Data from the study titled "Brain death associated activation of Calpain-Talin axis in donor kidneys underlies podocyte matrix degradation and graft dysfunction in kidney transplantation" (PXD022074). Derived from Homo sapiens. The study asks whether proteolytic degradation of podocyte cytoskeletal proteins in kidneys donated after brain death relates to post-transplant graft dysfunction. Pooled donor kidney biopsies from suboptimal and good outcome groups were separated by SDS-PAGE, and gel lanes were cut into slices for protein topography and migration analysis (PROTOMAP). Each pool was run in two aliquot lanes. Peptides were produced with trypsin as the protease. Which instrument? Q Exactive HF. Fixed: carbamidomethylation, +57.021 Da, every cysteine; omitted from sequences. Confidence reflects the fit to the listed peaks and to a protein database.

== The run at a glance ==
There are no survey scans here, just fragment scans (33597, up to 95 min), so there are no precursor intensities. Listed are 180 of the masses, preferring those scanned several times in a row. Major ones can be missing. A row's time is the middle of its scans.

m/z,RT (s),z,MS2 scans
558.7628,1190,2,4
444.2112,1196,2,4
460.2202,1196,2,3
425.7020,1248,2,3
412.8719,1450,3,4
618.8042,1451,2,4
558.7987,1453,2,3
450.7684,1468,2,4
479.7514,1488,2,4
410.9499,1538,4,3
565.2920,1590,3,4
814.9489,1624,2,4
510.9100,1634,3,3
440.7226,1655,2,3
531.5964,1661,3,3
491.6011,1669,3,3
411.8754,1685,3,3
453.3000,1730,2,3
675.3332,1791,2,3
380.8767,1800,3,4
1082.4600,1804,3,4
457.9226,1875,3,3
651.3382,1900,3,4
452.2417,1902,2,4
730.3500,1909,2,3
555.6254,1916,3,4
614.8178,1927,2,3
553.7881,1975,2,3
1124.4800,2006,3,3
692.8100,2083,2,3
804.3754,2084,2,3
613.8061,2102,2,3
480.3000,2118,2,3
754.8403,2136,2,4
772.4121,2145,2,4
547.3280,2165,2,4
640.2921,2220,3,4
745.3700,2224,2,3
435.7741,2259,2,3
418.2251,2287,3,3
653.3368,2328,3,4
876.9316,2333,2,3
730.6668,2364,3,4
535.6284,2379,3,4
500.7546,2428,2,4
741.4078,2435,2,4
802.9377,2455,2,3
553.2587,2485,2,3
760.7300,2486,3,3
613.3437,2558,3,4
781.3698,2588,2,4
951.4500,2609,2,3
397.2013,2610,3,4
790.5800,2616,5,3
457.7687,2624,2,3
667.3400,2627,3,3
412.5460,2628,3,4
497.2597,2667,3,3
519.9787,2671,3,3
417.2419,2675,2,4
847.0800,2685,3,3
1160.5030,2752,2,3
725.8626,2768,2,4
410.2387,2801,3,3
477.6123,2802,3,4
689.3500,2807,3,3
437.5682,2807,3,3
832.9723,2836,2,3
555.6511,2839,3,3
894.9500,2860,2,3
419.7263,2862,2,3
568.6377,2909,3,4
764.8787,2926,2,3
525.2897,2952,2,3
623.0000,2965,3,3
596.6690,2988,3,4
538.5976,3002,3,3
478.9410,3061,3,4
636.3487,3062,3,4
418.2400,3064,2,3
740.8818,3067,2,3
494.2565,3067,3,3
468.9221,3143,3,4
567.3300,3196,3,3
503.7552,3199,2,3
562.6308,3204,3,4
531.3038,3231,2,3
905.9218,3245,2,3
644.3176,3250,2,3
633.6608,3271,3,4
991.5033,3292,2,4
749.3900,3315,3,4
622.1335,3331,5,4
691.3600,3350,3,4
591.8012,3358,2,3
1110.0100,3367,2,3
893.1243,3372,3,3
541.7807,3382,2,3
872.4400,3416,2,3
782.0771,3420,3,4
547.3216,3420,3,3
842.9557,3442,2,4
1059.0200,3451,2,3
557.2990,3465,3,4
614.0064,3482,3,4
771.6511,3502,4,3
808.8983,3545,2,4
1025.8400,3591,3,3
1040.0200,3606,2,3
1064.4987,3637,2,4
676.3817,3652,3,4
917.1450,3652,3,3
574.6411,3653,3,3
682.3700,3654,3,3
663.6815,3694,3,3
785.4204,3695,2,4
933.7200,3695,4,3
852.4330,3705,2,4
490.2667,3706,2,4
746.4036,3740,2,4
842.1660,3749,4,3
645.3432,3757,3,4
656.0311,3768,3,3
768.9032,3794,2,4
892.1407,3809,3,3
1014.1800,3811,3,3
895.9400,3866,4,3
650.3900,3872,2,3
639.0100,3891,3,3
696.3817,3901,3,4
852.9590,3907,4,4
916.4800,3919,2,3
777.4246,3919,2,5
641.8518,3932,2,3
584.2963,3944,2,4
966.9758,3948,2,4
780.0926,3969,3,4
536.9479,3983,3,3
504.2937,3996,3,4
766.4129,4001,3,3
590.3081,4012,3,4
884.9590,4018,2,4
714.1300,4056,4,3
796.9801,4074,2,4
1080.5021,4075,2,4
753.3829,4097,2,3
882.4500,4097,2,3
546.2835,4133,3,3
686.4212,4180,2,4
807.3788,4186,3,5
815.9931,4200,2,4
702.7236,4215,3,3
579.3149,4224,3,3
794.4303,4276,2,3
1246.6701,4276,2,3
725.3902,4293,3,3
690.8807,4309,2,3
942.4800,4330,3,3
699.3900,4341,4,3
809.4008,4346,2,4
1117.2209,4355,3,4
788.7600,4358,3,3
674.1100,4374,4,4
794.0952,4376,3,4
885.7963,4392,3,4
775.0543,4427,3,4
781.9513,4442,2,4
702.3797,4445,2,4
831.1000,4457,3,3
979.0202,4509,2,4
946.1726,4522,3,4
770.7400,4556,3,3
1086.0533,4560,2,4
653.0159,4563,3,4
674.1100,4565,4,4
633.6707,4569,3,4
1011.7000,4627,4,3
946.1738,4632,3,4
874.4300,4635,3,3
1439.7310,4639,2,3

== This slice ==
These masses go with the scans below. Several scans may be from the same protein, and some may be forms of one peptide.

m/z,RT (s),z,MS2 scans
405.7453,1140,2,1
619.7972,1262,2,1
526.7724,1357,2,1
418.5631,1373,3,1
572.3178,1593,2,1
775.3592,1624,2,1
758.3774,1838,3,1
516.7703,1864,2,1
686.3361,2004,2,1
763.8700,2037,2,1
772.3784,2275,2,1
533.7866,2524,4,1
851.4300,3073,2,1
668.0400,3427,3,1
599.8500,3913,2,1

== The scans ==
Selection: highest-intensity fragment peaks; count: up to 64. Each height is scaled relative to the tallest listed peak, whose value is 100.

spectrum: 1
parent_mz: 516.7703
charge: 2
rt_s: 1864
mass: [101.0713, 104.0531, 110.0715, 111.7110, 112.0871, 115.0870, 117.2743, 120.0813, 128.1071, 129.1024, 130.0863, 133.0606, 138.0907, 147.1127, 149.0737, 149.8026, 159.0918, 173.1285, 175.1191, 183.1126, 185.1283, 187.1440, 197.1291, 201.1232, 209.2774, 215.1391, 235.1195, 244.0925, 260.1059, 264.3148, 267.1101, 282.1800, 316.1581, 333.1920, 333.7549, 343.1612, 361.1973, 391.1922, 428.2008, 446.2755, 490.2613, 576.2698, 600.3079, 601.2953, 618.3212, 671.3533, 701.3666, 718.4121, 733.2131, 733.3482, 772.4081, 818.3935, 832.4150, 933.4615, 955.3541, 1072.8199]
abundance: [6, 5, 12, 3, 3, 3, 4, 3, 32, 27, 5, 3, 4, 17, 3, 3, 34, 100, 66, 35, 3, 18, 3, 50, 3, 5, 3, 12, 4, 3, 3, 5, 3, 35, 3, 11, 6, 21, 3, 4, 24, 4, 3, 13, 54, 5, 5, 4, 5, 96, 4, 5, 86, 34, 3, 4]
Labelled peaks: 101.0713 = Q immonium, 112.0871 = R-NH3 immonium, 173.1285 = a2, 175.1191 = y1, 183.1126 = b2-H2O, 201.1232 = b2, 244.0925 = int(DQ), 282.1800 = b3-H2O, 343.1612 = int(VDQ), 391.1922 = y3, 490.2613 = y4, 600.3079 = y5-H2O, 601.2953 = y5-NH3, 618.3212 = y5, 733.3482 = y6, 832.4150 = y7, 933.4615 = y8
Peptide call: VTVDQVTDR - confident

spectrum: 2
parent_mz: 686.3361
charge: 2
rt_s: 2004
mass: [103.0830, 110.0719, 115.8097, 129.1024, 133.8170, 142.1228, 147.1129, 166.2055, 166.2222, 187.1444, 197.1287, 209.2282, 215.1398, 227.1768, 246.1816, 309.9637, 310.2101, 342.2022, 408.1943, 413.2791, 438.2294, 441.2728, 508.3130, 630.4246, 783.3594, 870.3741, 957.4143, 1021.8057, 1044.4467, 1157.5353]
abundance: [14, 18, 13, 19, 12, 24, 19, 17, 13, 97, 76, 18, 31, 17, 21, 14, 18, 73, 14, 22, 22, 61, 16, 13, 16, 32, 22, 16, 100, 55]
Labelled peaks: 129.1024 = y1-H2O, 147.1129 = y1, 187.1444 = a2, 197.1287 = b2-H2O, 215.1398 = b2, 310.2101 = b3-H2O, 438.2294 = y3, 783.3594 = y6, 870.3741 = y7, 957.4143 = y8, 1044.4467 = y9, 1157.5353 = y10
Peptide call: ITLSSSSEEYQK - confident

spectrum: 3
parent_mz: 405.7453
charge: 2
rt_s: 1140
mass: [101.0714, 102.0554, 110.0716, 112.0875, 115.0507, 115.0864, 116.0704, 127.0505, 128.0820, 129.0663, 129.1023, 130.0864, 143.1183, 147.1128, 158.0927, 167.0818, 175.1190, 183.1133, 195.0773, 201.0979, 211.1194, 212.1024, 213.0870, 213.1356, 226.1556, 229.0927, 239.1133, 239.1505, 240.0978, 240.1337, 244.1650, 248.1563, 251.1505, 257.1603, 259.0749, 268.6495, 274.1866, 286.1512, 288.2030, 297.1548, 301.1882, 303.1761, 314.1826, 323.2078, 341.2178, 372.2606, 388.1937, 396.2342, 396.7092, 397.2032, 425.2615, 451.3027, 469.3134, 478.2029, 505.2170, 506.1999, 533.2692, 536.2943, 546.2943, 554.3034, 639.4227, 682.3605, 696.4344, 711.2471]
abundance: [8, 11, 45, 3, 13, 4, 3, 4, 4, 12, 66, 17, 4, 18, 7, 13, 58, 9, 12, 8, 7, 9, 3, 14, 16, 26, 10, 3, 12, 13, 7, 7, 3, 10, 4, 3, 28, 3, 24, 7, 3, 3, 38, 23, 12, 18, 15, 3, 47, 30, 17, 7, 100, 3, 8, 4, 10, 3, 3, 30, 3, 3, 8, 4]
Labelled peaks: 115.0507 = b2, 129.1023 = y1-H2O, 130.0864 = y1-NH3, 147.1128 = y1, 201.0979 = a4, 229.0927 = b4, 323.2078 = int(PPK), 372.2606 = y3, 451.3027 = y4-H2O, 469.3134 = y4, 639.4227 = y6, 696.4344 = y7
Peptide call: GGGGLPPKK - confident

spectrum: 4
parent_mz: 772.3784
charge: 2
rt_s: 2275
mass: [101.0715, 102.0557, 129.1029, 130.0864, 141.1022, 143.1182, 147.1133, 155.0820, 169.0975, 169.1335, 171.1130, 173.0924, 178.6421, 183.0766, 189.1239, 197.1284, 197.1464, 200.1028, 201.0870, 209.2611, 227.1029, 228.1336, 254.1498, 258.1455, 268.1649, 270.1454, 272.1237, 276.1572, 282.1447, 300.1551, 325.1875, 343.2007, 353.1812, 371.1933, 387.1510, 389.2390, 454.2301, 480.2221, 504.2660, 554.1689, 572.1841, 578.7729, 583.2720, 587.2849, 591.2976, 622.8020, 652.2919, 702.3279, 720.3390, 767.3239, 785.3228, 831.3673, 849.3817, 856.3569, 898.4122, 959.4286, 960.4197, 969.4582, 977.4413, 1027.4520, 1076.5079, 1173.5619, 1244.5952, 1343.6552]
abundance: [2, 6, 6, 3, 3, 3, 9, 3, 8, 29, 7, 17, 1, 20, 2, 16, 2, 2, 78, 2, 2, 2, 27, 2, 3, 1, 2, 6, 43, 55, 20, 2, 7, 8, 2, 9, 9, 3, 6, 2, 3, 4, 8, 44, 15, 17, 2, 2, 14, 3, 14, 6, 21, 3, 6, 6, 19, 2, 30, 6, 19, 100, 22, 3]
Labelled peaks: 101.0715 = Q immonium, 102.0557 = a1, 129.1029 = y1-H2O, 130.0864 = y1-NH3, 141.1022 = int(AP-CO), 143.1182 = int(AV-CO), 147.1133 = y1, 169.0975 = int(AP), 169.1335 = int(PV-CO), 171.1130 = int(AV), 173.0924 = a2, 183.0766 = b2-H2O, 197.1284 = int(PV), 201.0870 = b2, 228.1336 = int(VQ), 258.1455 = y2-H2O, 268.1649 = int(VAP), 276.1572 = y2, 282.1447 = b3-H2O, 300.1551 = b3, 325.1875 = int(PVQ), 353.1812 = b4-H2O, 371.1933 = b4, 387.1510 = int(QEE), 389.2390 = y3, 454.2301 = int(PVQE), 480.2221 = y8-H2O++, 504.2660 = y4, 578.7729 = y10-NH3++, 583.2720 = int(PVQEE), 587.2849 = y10++, 591.2976 = y5, 622.8020 = y11++, 702.3279 = y6-H2O, 720.3390 = y6, 831.3673 = y7-H2O, 849.3817 = y7, 959.4286 = y8-H2O, 960.4197 = y8-NH3, 977.4413 = y8, 1076.5079 = y9, 1173.5619 = y10, 1244.5952 = y11
Peptide call: EAVAPVQEESDLEK - confident

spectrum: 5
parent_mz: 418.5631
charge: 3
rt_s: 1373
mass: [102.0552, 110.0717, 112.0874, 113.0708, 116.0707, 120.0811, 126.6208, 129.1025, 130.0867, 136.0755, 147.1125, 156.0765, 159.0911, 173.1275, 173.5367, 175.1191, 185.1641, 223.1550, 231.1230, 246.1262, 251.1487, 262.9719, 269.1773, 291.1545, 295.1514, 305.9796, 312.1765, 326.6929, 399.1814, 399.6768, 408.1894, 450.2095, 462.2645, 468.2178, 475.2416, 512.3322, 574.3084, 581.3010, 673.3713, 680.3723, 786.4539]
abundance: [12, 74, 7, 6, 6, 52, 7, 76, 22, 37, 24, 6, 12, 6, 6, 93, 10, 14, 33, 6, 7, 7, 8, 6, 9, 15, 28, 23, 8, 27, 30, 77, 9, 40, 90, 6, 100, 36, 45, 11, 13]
Labelled peaks: 110.0717 = H immonium, 112.0874 = R-NH3 immonium, 136.0755 = Y immonium, 175.1191 = y1, 223.1550 = int(HI-CO), 251.1487 = int(HI), 291.1545 = b5++, 295.1514 = y2-NH3, 312.1765 = y2, 450.2095 = b4-H2O, 462.2645 = y7++, 468.2178 = b4, 475.2416 = y3, 574.3084 = y4, 581.3010 = b5, 673.3713 = y5, 680.3723 = b6, 786.4539 = y6
Peptide call: DSKHIVVYHR - confident

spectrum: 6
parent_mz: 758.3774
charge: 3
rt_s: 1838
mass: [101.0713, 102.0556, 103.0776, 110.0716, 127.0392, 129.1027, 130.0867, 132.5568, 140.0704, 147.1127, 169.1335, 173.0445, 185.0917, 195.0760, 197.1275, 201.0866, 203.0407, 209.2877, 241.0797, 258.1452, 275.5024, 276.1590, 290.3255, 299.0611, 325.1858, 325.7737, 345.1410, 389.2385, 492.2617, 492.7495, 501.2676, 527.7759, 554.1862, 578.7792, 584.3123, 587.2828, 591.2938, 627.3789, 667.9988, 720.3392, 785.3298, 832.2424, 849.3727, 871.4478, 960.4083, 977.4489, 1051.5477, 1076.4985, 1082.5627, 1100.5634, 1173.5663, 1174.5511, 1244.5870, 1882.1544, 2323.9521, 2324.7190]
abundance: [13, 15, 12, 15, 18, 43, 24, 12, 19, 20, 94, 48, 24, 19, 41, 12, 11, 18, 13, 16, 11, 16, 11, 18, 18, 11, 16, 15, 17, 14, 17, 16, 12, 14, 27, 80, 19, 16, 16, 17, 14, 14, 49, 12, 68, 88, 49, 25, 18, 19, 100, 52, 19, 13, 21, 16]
Relative to scan 4, the neutral mass is about 729.37 Da heavier. Shared peaks include scan 4's y5, y6, y7, y8, y9, y10, y10++ and y11. Moved by the same mass: scan 4's b4 to 1100.5634 (b10 here).
Labelled peaks: 101.0713 = Q immonium, 102.0556 = a1, 129.1027 = y1-H2O, 130.0867 = y1-NH3, 147.1127 = y1, 169.1335 = int(PV-CO), 197.1275 = int(PV), 201.0866 = int(EA), 258.1452 = y2-H2O, 276.1590 = y2, 325.1858 = int(PVQ), 345.1410 = int(TDQ), 389.2385 = y3, 578.7792 = y10-NH3++, 587.2828 = y10++, 591.2938 = y5, 720.3392 = y6, 849.3727 = y7, 960.4083 = y8-NH3, 977.4489 = y8, 1076.4985 = y9, 1082.5627 = b10-H2O, 1100.5634 = b10, 1173.5663 = y10, 1244.5870 = y11
Peptide call: ETDQKKEAVAPVQEESDLEK - confident

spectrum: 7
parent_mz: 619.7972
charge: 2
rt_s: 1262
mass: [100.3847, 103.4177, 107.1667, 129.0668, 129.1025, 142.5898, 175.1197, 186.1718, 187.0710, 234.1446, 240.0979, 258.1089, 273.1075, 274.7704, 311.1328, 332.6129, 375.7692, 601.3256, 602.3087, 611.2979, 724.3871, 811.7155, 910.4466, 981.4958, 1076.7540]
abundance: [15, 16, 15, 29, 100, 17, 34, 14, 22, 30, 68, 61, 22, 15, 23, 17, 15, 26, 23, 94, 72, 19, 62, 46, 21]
Labelled peaks: 129.0668 = int(AG), 175.1197 = y1, 187.0710 = int(GE), 240.0979 = b2-H2O, 258.1089 = b2, 311.1328 = b3-H2O, 611.2979 = y5, 724.3871 = y6, 910.4466 = y8, 981.4958 = y9
Peptide call: EQAGELGQHNR - confident

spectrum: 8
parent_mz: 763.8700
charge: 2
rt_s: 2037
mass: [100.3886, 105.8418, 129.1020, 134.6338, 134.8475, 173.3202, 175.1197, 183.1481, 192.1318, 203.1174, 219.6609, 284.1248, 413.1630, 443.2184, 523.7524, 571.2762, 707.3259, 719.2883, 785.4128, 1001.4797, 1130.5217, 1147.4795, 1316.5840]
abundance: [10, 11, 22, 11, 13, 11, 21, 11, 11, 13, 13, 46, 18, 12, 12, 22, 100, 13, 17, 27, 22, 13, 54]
Labelled peaks: 175.1197 = y1, 183.1481 = a2, 284.1248 = int(PGE), 413.1630 = int(PGEE), 443.2184 = y3, 571.2762 = y4, 707.3259 = y12++, 785.4128 = y6, 1001.4797 = y8, 1130.5217 = y9, 1316.5840 = y11
Peptide call: IPGEETDTIQHMR - confident

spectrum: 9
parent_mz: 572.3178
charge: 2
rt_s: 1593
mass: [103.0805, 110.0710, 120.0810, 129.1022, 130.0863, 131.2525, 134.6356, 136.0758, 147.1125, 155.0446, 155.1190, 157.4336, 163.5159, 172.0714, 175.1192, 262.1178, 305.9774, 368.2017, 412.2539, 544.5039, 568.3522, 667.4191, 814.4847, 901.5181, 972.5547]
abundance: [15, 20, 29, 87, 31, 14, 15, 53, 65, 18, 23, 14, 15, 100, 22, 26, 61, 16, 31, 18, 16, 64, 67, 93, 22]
Labelled peaks: 120.0810 = F immonium, 129.1022 = y1-H2O, 130.0863 = y1-NH3, 147.1125 = y1, 155.0446 = b2-NH3, 172.0714 = b2, 412.2539 = y4, 568.3522 = y5, 667.4191 = y6, 814.4847 = y7, 901.5181 = y8, 972.5547 = y9
Peptide call: GNASFVRPPAK - confident

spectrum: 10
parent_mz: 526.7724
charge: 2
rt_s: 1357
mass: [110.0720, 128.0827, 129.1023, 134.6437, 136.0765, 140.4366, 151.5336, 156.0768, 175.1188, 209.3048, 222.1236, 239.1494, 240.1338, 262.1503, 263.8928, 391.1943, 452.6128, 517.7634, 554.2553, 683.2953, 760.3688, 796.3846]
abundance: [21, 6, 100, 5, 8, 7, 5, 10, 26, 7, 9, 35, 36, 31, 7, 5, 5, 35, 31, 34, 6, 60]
Labelled peaks: 136.0765 = Y immonium, 175.1188 = y1, 239.1494 = b2-H2O, 240.1338 = b2-NH3, 262.1503 = y2, 391.1943 = y3, 517.7634 = parent-H2O++, 554.2553 = y4, 683.2953 = y5, 796.3846 = y6
Peptide call: QKIEYESR - confident

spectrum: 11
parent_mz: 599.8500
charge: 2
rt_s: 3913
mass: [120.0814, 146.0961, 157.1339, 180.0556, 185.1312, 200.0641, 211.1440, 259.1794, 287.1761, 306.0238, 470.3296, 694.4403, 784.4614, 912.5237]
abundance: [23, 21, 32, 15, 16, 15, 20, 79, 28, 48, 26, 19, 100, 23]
Labelled peaks: 259.1794 = a3, 287.1761 = b3, 784.4614 = y7, 912.5237 = y8
Peptide call: KGTQTSPVPRK - tentative

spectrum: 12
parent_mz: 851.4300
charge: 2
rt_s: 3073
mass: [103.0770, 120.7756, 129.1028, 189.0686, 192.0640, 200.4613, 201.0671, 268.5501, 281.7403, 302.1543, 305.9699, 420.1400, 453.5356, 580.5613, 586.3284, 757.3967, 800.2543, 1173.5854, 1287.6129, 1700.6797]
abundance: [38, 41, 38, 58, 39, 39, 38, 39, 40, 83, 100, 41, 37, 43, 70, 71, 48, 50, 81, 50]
Labelled peaks: 189.0686 = b2, 302.1543 = b3, 586.3284 = y5, 757.3967 = y7, 1173.5854 = y11, 1287.6129 = y12
Peptide call: MGILNSDTLGNPTNVR - fairly confident

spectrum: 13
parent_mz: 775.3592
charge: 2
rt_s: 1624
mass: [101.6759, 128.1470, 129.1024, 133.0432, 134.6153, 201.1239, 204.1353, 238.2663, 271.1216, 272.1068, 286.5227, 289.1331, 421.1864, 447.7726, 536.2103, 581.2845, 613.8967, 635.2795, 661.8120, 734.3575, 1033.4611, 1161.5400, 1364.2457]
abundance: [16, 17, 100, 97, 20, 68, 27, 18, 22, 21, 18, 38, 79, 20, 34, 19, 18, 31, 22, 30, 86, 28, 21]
Labelled peaks: 129.1024 = y1-H2O, 133.0432 = C(cam) immonium, 201.1239 = a2, 204.1353 = y2, 289.1331 = int(CK), 421.1864 = y4, 536.2103 = y5, 581.2845 = y12++, 635.2795 = y6, 734.3575 = y7, 1033.4611 = y11
Peptide call: DICKGGNAVVDGCGK - confident

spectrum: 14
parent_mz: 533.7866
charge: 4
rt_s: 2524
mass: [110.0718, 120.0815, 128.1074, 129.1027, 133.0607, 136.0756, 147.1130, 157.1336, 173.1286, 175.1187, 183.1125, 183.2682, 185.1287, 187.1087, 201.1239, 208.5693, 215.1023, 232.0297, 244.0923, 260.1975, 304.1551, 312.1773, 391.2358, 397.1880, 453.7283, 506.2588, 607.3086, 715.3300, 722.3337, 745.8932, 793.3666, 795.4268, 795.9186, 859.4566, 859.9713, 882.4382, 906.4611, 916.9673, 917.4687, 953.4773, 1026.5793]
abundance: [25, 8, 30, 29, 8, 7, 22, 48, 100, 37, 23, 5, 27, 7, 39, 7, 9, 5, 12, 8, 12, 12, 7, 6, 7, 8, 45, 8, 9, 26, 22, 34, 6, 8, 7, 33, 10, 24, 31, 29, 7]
Labelled peaks: 110.0718 = H immonium, 157.1336 = int(IA-CO), 173.1286 = a2, 175.1187 = y1, 183.1125 = b2-H2O, 185.1287 = int(IA), 187.1087 = int(VD-CO), 201.1239 = b2, 215.1023 = int(VD), 244.0923 = int(DQ), 304.1551 = y5++, 312.1773 = y2, 397.1880 = y7++, 453.7283 = y8++, 506.2588 = y4, 607.3086 = y5, 722.3337 = y6, 745.8932 = y13++, 793.3666 = y7, 795.4268 = y14++, 859.4566 = y15++, 906.4611 = y8, 916.9673 = y16++, 917.4687 = y16++ M+1
Peptide call: VTVDQVTDRLVIADTGHHR - confident

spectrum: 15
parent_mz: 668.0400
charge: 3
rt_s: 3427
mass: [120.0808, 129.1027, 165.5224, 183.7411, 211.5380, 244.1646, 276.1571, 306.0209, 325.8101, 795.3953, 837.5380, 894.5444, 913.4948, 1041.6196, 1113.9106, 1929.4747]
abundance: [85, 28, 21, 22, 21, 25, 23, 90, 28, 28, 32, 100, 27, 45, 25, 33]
Labelled peaks: 120.0808 = F immonium, 129.1027 = y1-H2O, 244.1646 = y2, 837.5380 = y7, 894.5444 = y8, 1041.6196 = y9
Peptide call: M[+15.9949]SVQNLATVFGPNILRPK via the M+1 peak - tentative

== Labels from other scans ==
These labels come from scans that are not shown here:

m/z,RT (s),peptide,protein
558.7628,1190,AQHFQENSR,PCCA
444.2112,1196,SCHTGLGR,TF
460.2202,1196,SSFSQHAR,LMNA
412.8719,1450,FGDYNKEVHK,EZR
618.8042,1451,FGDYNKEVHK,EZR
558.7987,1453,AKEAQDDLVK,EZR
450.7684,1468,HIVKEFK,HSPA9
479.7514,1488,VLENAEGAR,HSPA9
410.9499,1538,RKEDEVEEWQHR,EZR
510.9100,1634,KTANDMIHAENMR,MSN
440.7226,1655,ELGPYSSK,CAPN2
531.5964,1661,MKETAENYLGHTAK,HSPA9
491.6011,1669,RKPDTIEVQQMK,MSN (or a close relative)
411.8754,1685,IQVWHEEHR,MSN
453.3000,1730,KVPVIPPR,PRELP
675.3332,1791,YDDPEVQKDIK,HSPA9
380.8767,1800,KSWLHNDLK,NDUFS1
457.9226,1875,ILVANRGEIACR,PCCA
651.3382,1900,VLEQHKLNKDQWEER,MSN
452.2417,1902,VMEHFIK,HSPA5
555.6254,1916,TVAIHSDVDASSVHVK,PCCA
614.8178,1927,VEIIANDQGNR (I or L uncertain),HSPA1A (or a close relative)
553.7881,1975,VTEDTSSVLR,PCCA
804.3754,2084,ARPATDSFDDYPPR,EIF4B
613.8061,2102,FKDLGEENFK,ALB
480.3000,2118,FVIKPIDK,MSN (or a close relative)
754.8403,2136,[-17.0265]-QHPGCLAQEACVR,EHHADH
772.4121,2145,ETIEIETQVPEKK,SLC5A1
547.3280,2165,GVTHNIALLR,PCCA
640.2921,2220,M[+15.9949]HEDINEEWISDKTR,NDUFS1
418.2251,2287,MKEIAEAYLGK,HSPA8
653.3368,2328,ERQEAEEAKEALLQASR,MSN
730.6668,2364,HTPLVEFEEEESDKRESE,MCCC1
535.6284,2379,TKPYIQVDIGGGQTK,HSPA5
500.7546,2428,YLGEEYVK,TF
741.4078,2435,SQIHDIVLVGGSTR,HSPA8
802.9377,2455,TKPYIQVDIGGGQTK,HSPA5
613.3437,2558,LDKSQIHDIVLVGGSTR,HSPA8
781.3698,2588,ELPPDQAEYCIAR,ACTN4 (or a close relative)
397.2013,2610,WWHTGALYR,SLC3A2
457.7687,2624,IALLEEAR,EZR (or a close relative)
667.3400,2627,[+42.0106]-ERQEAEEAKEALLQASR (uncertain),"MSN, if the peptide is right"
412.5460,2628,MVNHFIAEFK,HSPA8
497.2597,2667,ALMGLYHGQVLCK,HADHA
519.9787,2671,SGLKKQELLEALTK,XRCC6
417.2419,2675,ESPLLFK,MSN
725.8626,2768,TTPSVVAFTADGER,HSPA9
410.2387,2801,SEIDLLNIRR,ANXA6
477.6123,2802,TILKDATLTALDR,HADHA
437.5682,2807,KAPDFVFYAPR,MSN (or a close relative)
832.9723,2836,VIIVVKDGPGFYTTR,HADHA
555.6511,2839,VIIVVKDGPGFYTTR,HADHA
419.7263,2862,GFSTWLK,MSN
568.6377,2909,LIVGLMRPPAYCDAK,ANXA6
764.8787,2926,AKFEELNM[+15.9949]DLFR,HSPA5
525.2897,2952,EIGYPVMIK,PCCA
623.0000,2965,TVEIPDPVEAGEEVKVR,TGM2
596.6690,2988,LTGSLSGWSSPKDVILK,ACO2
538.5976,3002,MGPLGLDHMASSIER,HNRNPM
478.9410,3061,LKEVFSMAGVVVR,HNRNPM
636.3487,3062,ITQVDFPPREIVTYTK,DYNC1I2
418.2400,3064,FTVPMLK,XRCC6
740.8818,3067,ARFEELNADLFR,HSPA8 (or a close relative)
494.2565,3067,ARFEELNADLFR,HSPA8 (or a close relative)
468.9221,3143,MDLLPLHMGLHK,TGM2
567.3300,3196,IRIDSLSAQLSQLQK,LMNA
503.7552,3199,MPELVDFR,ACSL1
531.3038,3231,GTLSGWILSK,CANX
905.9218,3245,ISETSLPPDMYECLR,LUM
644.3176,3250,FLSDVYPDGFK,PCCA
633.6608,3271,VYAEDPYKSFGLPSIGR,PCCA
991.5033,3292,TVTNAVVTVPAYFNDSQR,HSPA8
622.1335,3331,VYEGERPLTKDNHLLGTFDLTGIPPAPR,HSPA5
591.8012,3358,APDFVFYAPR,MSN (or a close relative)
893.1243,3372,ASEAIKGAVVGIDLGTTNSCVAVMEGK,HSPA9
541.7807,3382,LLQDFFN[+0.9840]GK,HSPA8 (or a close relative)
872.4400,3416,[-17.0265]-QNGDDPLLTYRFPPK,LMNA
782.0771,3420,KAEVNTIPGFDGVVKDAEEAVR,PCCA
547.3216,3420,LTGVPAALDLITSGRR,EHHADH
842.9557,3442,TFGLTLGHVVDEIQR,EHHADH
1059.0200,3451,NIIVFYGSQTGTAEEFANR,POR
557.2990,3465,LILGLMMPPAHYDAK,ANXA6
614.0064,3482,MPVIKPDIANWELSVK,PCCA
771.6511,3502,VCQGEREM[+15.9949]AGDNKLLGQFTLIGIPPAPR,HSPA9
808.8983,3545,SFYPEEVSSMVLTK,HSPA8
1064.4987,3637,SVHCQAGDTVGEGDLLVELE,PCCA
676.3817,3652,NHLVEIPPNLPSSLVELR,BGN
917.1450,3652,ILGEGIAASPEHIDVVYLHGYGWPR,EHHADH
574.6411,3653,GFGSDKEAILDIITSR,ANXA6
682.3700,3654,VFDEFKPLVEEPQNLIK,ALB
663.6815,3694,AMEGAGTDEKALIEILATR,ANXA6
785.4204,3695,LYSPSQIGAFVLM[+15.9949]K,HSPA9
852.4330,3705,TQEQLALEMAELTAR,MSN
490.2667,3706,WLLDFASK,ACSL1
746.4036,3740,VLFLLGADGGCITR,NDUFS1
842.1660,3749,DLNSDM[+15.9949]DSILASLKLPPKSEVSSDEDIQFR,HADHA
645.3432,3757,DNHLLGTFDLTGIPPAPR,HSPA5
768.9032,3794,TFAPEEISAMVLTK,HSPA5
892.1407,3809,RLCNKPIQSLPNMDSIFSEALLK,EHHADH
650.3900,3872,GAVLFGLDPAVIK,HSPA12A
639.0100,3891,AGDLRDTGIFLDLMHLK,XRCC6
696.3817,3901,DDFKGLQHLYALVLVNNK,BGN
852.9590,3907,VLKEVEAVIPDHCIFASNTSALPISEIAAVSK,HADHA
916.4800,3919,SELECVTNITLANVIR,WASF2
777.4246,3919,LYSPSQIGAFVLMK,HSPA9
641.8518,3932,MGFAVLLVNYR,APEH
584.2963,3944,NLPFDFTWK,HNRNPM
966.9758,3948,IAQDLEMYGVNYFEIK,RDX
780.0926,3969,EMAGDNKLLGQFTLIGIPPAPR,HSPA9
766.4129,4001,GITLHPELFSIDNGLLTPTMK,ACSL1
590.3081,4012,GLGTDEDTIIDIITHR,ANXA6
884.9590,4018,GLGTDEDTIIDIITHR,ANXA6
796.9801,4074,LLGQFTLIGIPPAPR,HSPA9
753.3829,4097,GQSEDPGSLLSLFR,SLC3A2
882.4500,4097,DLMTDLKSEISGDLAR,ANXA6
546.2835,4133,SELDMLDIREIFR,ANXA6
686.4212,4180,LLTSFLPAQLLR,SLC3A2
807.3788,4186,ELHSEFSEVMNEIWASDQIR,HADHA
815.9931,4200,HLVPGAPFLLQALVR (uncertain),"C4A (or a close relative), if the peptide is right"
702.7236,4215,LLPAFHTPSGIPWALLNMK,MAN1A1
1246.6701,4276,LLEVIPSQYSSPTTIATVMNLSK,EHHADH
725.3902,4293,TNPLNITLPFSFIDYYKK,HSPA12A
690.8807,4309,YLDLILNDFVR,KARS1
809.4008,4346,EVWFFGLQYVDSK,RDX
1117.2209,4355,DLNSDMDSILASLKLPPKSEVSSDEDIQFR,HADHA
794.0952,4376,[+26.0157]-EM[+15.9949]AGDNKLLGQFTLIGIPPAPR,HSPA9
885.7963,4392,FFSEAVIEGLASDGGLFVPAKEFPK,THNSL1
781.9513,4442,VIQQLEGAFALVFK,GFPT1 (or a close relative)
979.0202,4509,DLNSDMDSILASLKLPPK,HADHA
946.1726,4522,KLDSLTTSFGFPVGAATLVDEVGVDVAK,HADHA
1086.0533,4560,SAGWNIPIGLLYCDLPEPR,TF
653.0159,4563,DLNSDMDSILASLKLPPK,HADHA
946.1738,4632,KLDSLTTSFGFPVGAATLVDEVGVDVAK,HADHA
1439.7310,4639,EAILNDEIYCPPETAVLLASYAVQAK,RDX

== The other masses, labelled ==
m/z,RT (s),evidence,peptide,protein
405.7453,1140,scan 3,GGGGLPPKK,DDX17
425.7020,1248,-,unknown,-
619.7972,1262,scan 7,EQAGELGQHNR,ARHGAP24
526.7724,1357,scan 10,QKIEYESR,ARHGAP24
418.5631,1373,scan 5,DSKHIVVYHR,CPT1A
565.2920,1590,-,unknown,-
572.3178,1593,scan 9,GNASFVRPPAK,PARP12
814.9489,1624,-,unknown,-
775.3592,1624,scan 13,DICKGGNAVVDGCGK,GCLC
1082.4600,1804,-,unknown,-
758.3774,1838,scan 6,ETDQKKEAVAPVQEESDLEK,DYNC1I2
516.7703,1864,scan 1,VTVDQVTDR,NHLRC2
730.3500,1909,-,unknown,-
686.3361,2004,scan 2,ITLSSSSEEYQK,PARP12
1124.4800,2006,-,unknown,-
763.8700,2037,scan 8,IPGEETDTIQHMR,CPT1A
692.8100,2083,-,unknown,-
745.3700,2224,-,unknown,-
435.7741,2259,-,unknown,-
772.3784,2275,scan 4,EAVAPVQEESDLEK,DYNC1I2
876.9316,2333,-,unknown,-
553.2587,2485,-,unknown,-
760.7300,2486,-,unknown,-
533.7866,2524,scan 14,VTVDQVTDRLVIADTGHHR,NHLRC2
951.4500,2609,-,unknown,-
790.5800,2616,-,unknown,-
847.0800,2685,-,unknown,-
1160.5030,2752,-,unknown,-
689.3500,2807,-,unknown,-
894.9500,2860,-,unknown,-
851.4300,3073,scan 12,MGILNSDTLGNPTNVR,ARHGAP24
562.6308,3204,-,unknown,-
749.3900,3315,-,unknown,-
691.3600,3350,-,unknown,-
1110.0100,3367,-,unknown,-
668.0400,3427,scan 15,M[+15.9949]SVQNLATVFGPNILRPK via the M+1 peak (uncertain),"ARHGAP24, if the peptide is right"
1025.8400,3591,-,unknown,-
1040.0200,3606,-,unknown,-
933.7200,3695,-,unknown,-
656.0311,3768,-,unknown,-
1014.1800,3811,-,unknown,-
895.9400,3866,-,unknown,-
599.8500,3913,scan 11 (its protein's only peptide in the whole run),KGTQTSPVPRK (uncertain),"ZNF423, if the peptide is right (rests on one peptide)"
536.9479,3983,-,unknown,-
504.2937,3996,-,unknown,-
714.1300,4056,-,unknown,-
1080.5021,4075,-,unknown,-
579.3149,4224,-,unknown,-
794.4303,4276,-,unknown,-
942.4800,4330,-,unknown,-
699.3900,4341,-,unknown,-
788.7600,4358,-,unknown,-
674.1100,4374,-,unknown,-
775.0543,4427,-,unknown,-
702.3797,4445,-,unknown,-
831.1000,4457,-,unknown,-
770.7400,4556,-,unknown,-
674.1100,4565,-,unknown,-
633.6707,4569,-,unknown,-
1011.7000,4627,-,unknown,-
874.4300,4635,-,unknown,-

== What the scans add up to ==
- Scans 1 and 14: 2 peptides of NHL repeat-containing protein 2 (NHLRC2, Q8NBF2). These scans cover residues 229-247 of its 726 residues.
- Scans 2 and 9: 2 peptides of Protein mono-ADP-ribosyltransferase PARP12 (PARP12, Q9H0J9). These scans cover residues 501-512 and 630-640 of its 701 residues.
- Scans 4 and 6: 2 peptides of Cytoplasmic dynein 1 intermediate chain 2 (DYNC1I2, Q13409). These scans cover residues 36-55 of its 638 residues.
- Scans 5 and 8: 2 peptides of Carnitine O-palmitoyltransferase 1, liver isoform (CPT1A, P50416). These scans cover residues 317-339 of its 773 residues.
- Scans 7, 10 and 12: 3 peptides of Rho GTPase-activating protein 24 (ARHGAP24, Q8N264). These scans cover residues 484-499, 518-528 and 658-665 of its 748 residues. Scan 15 may belong here too.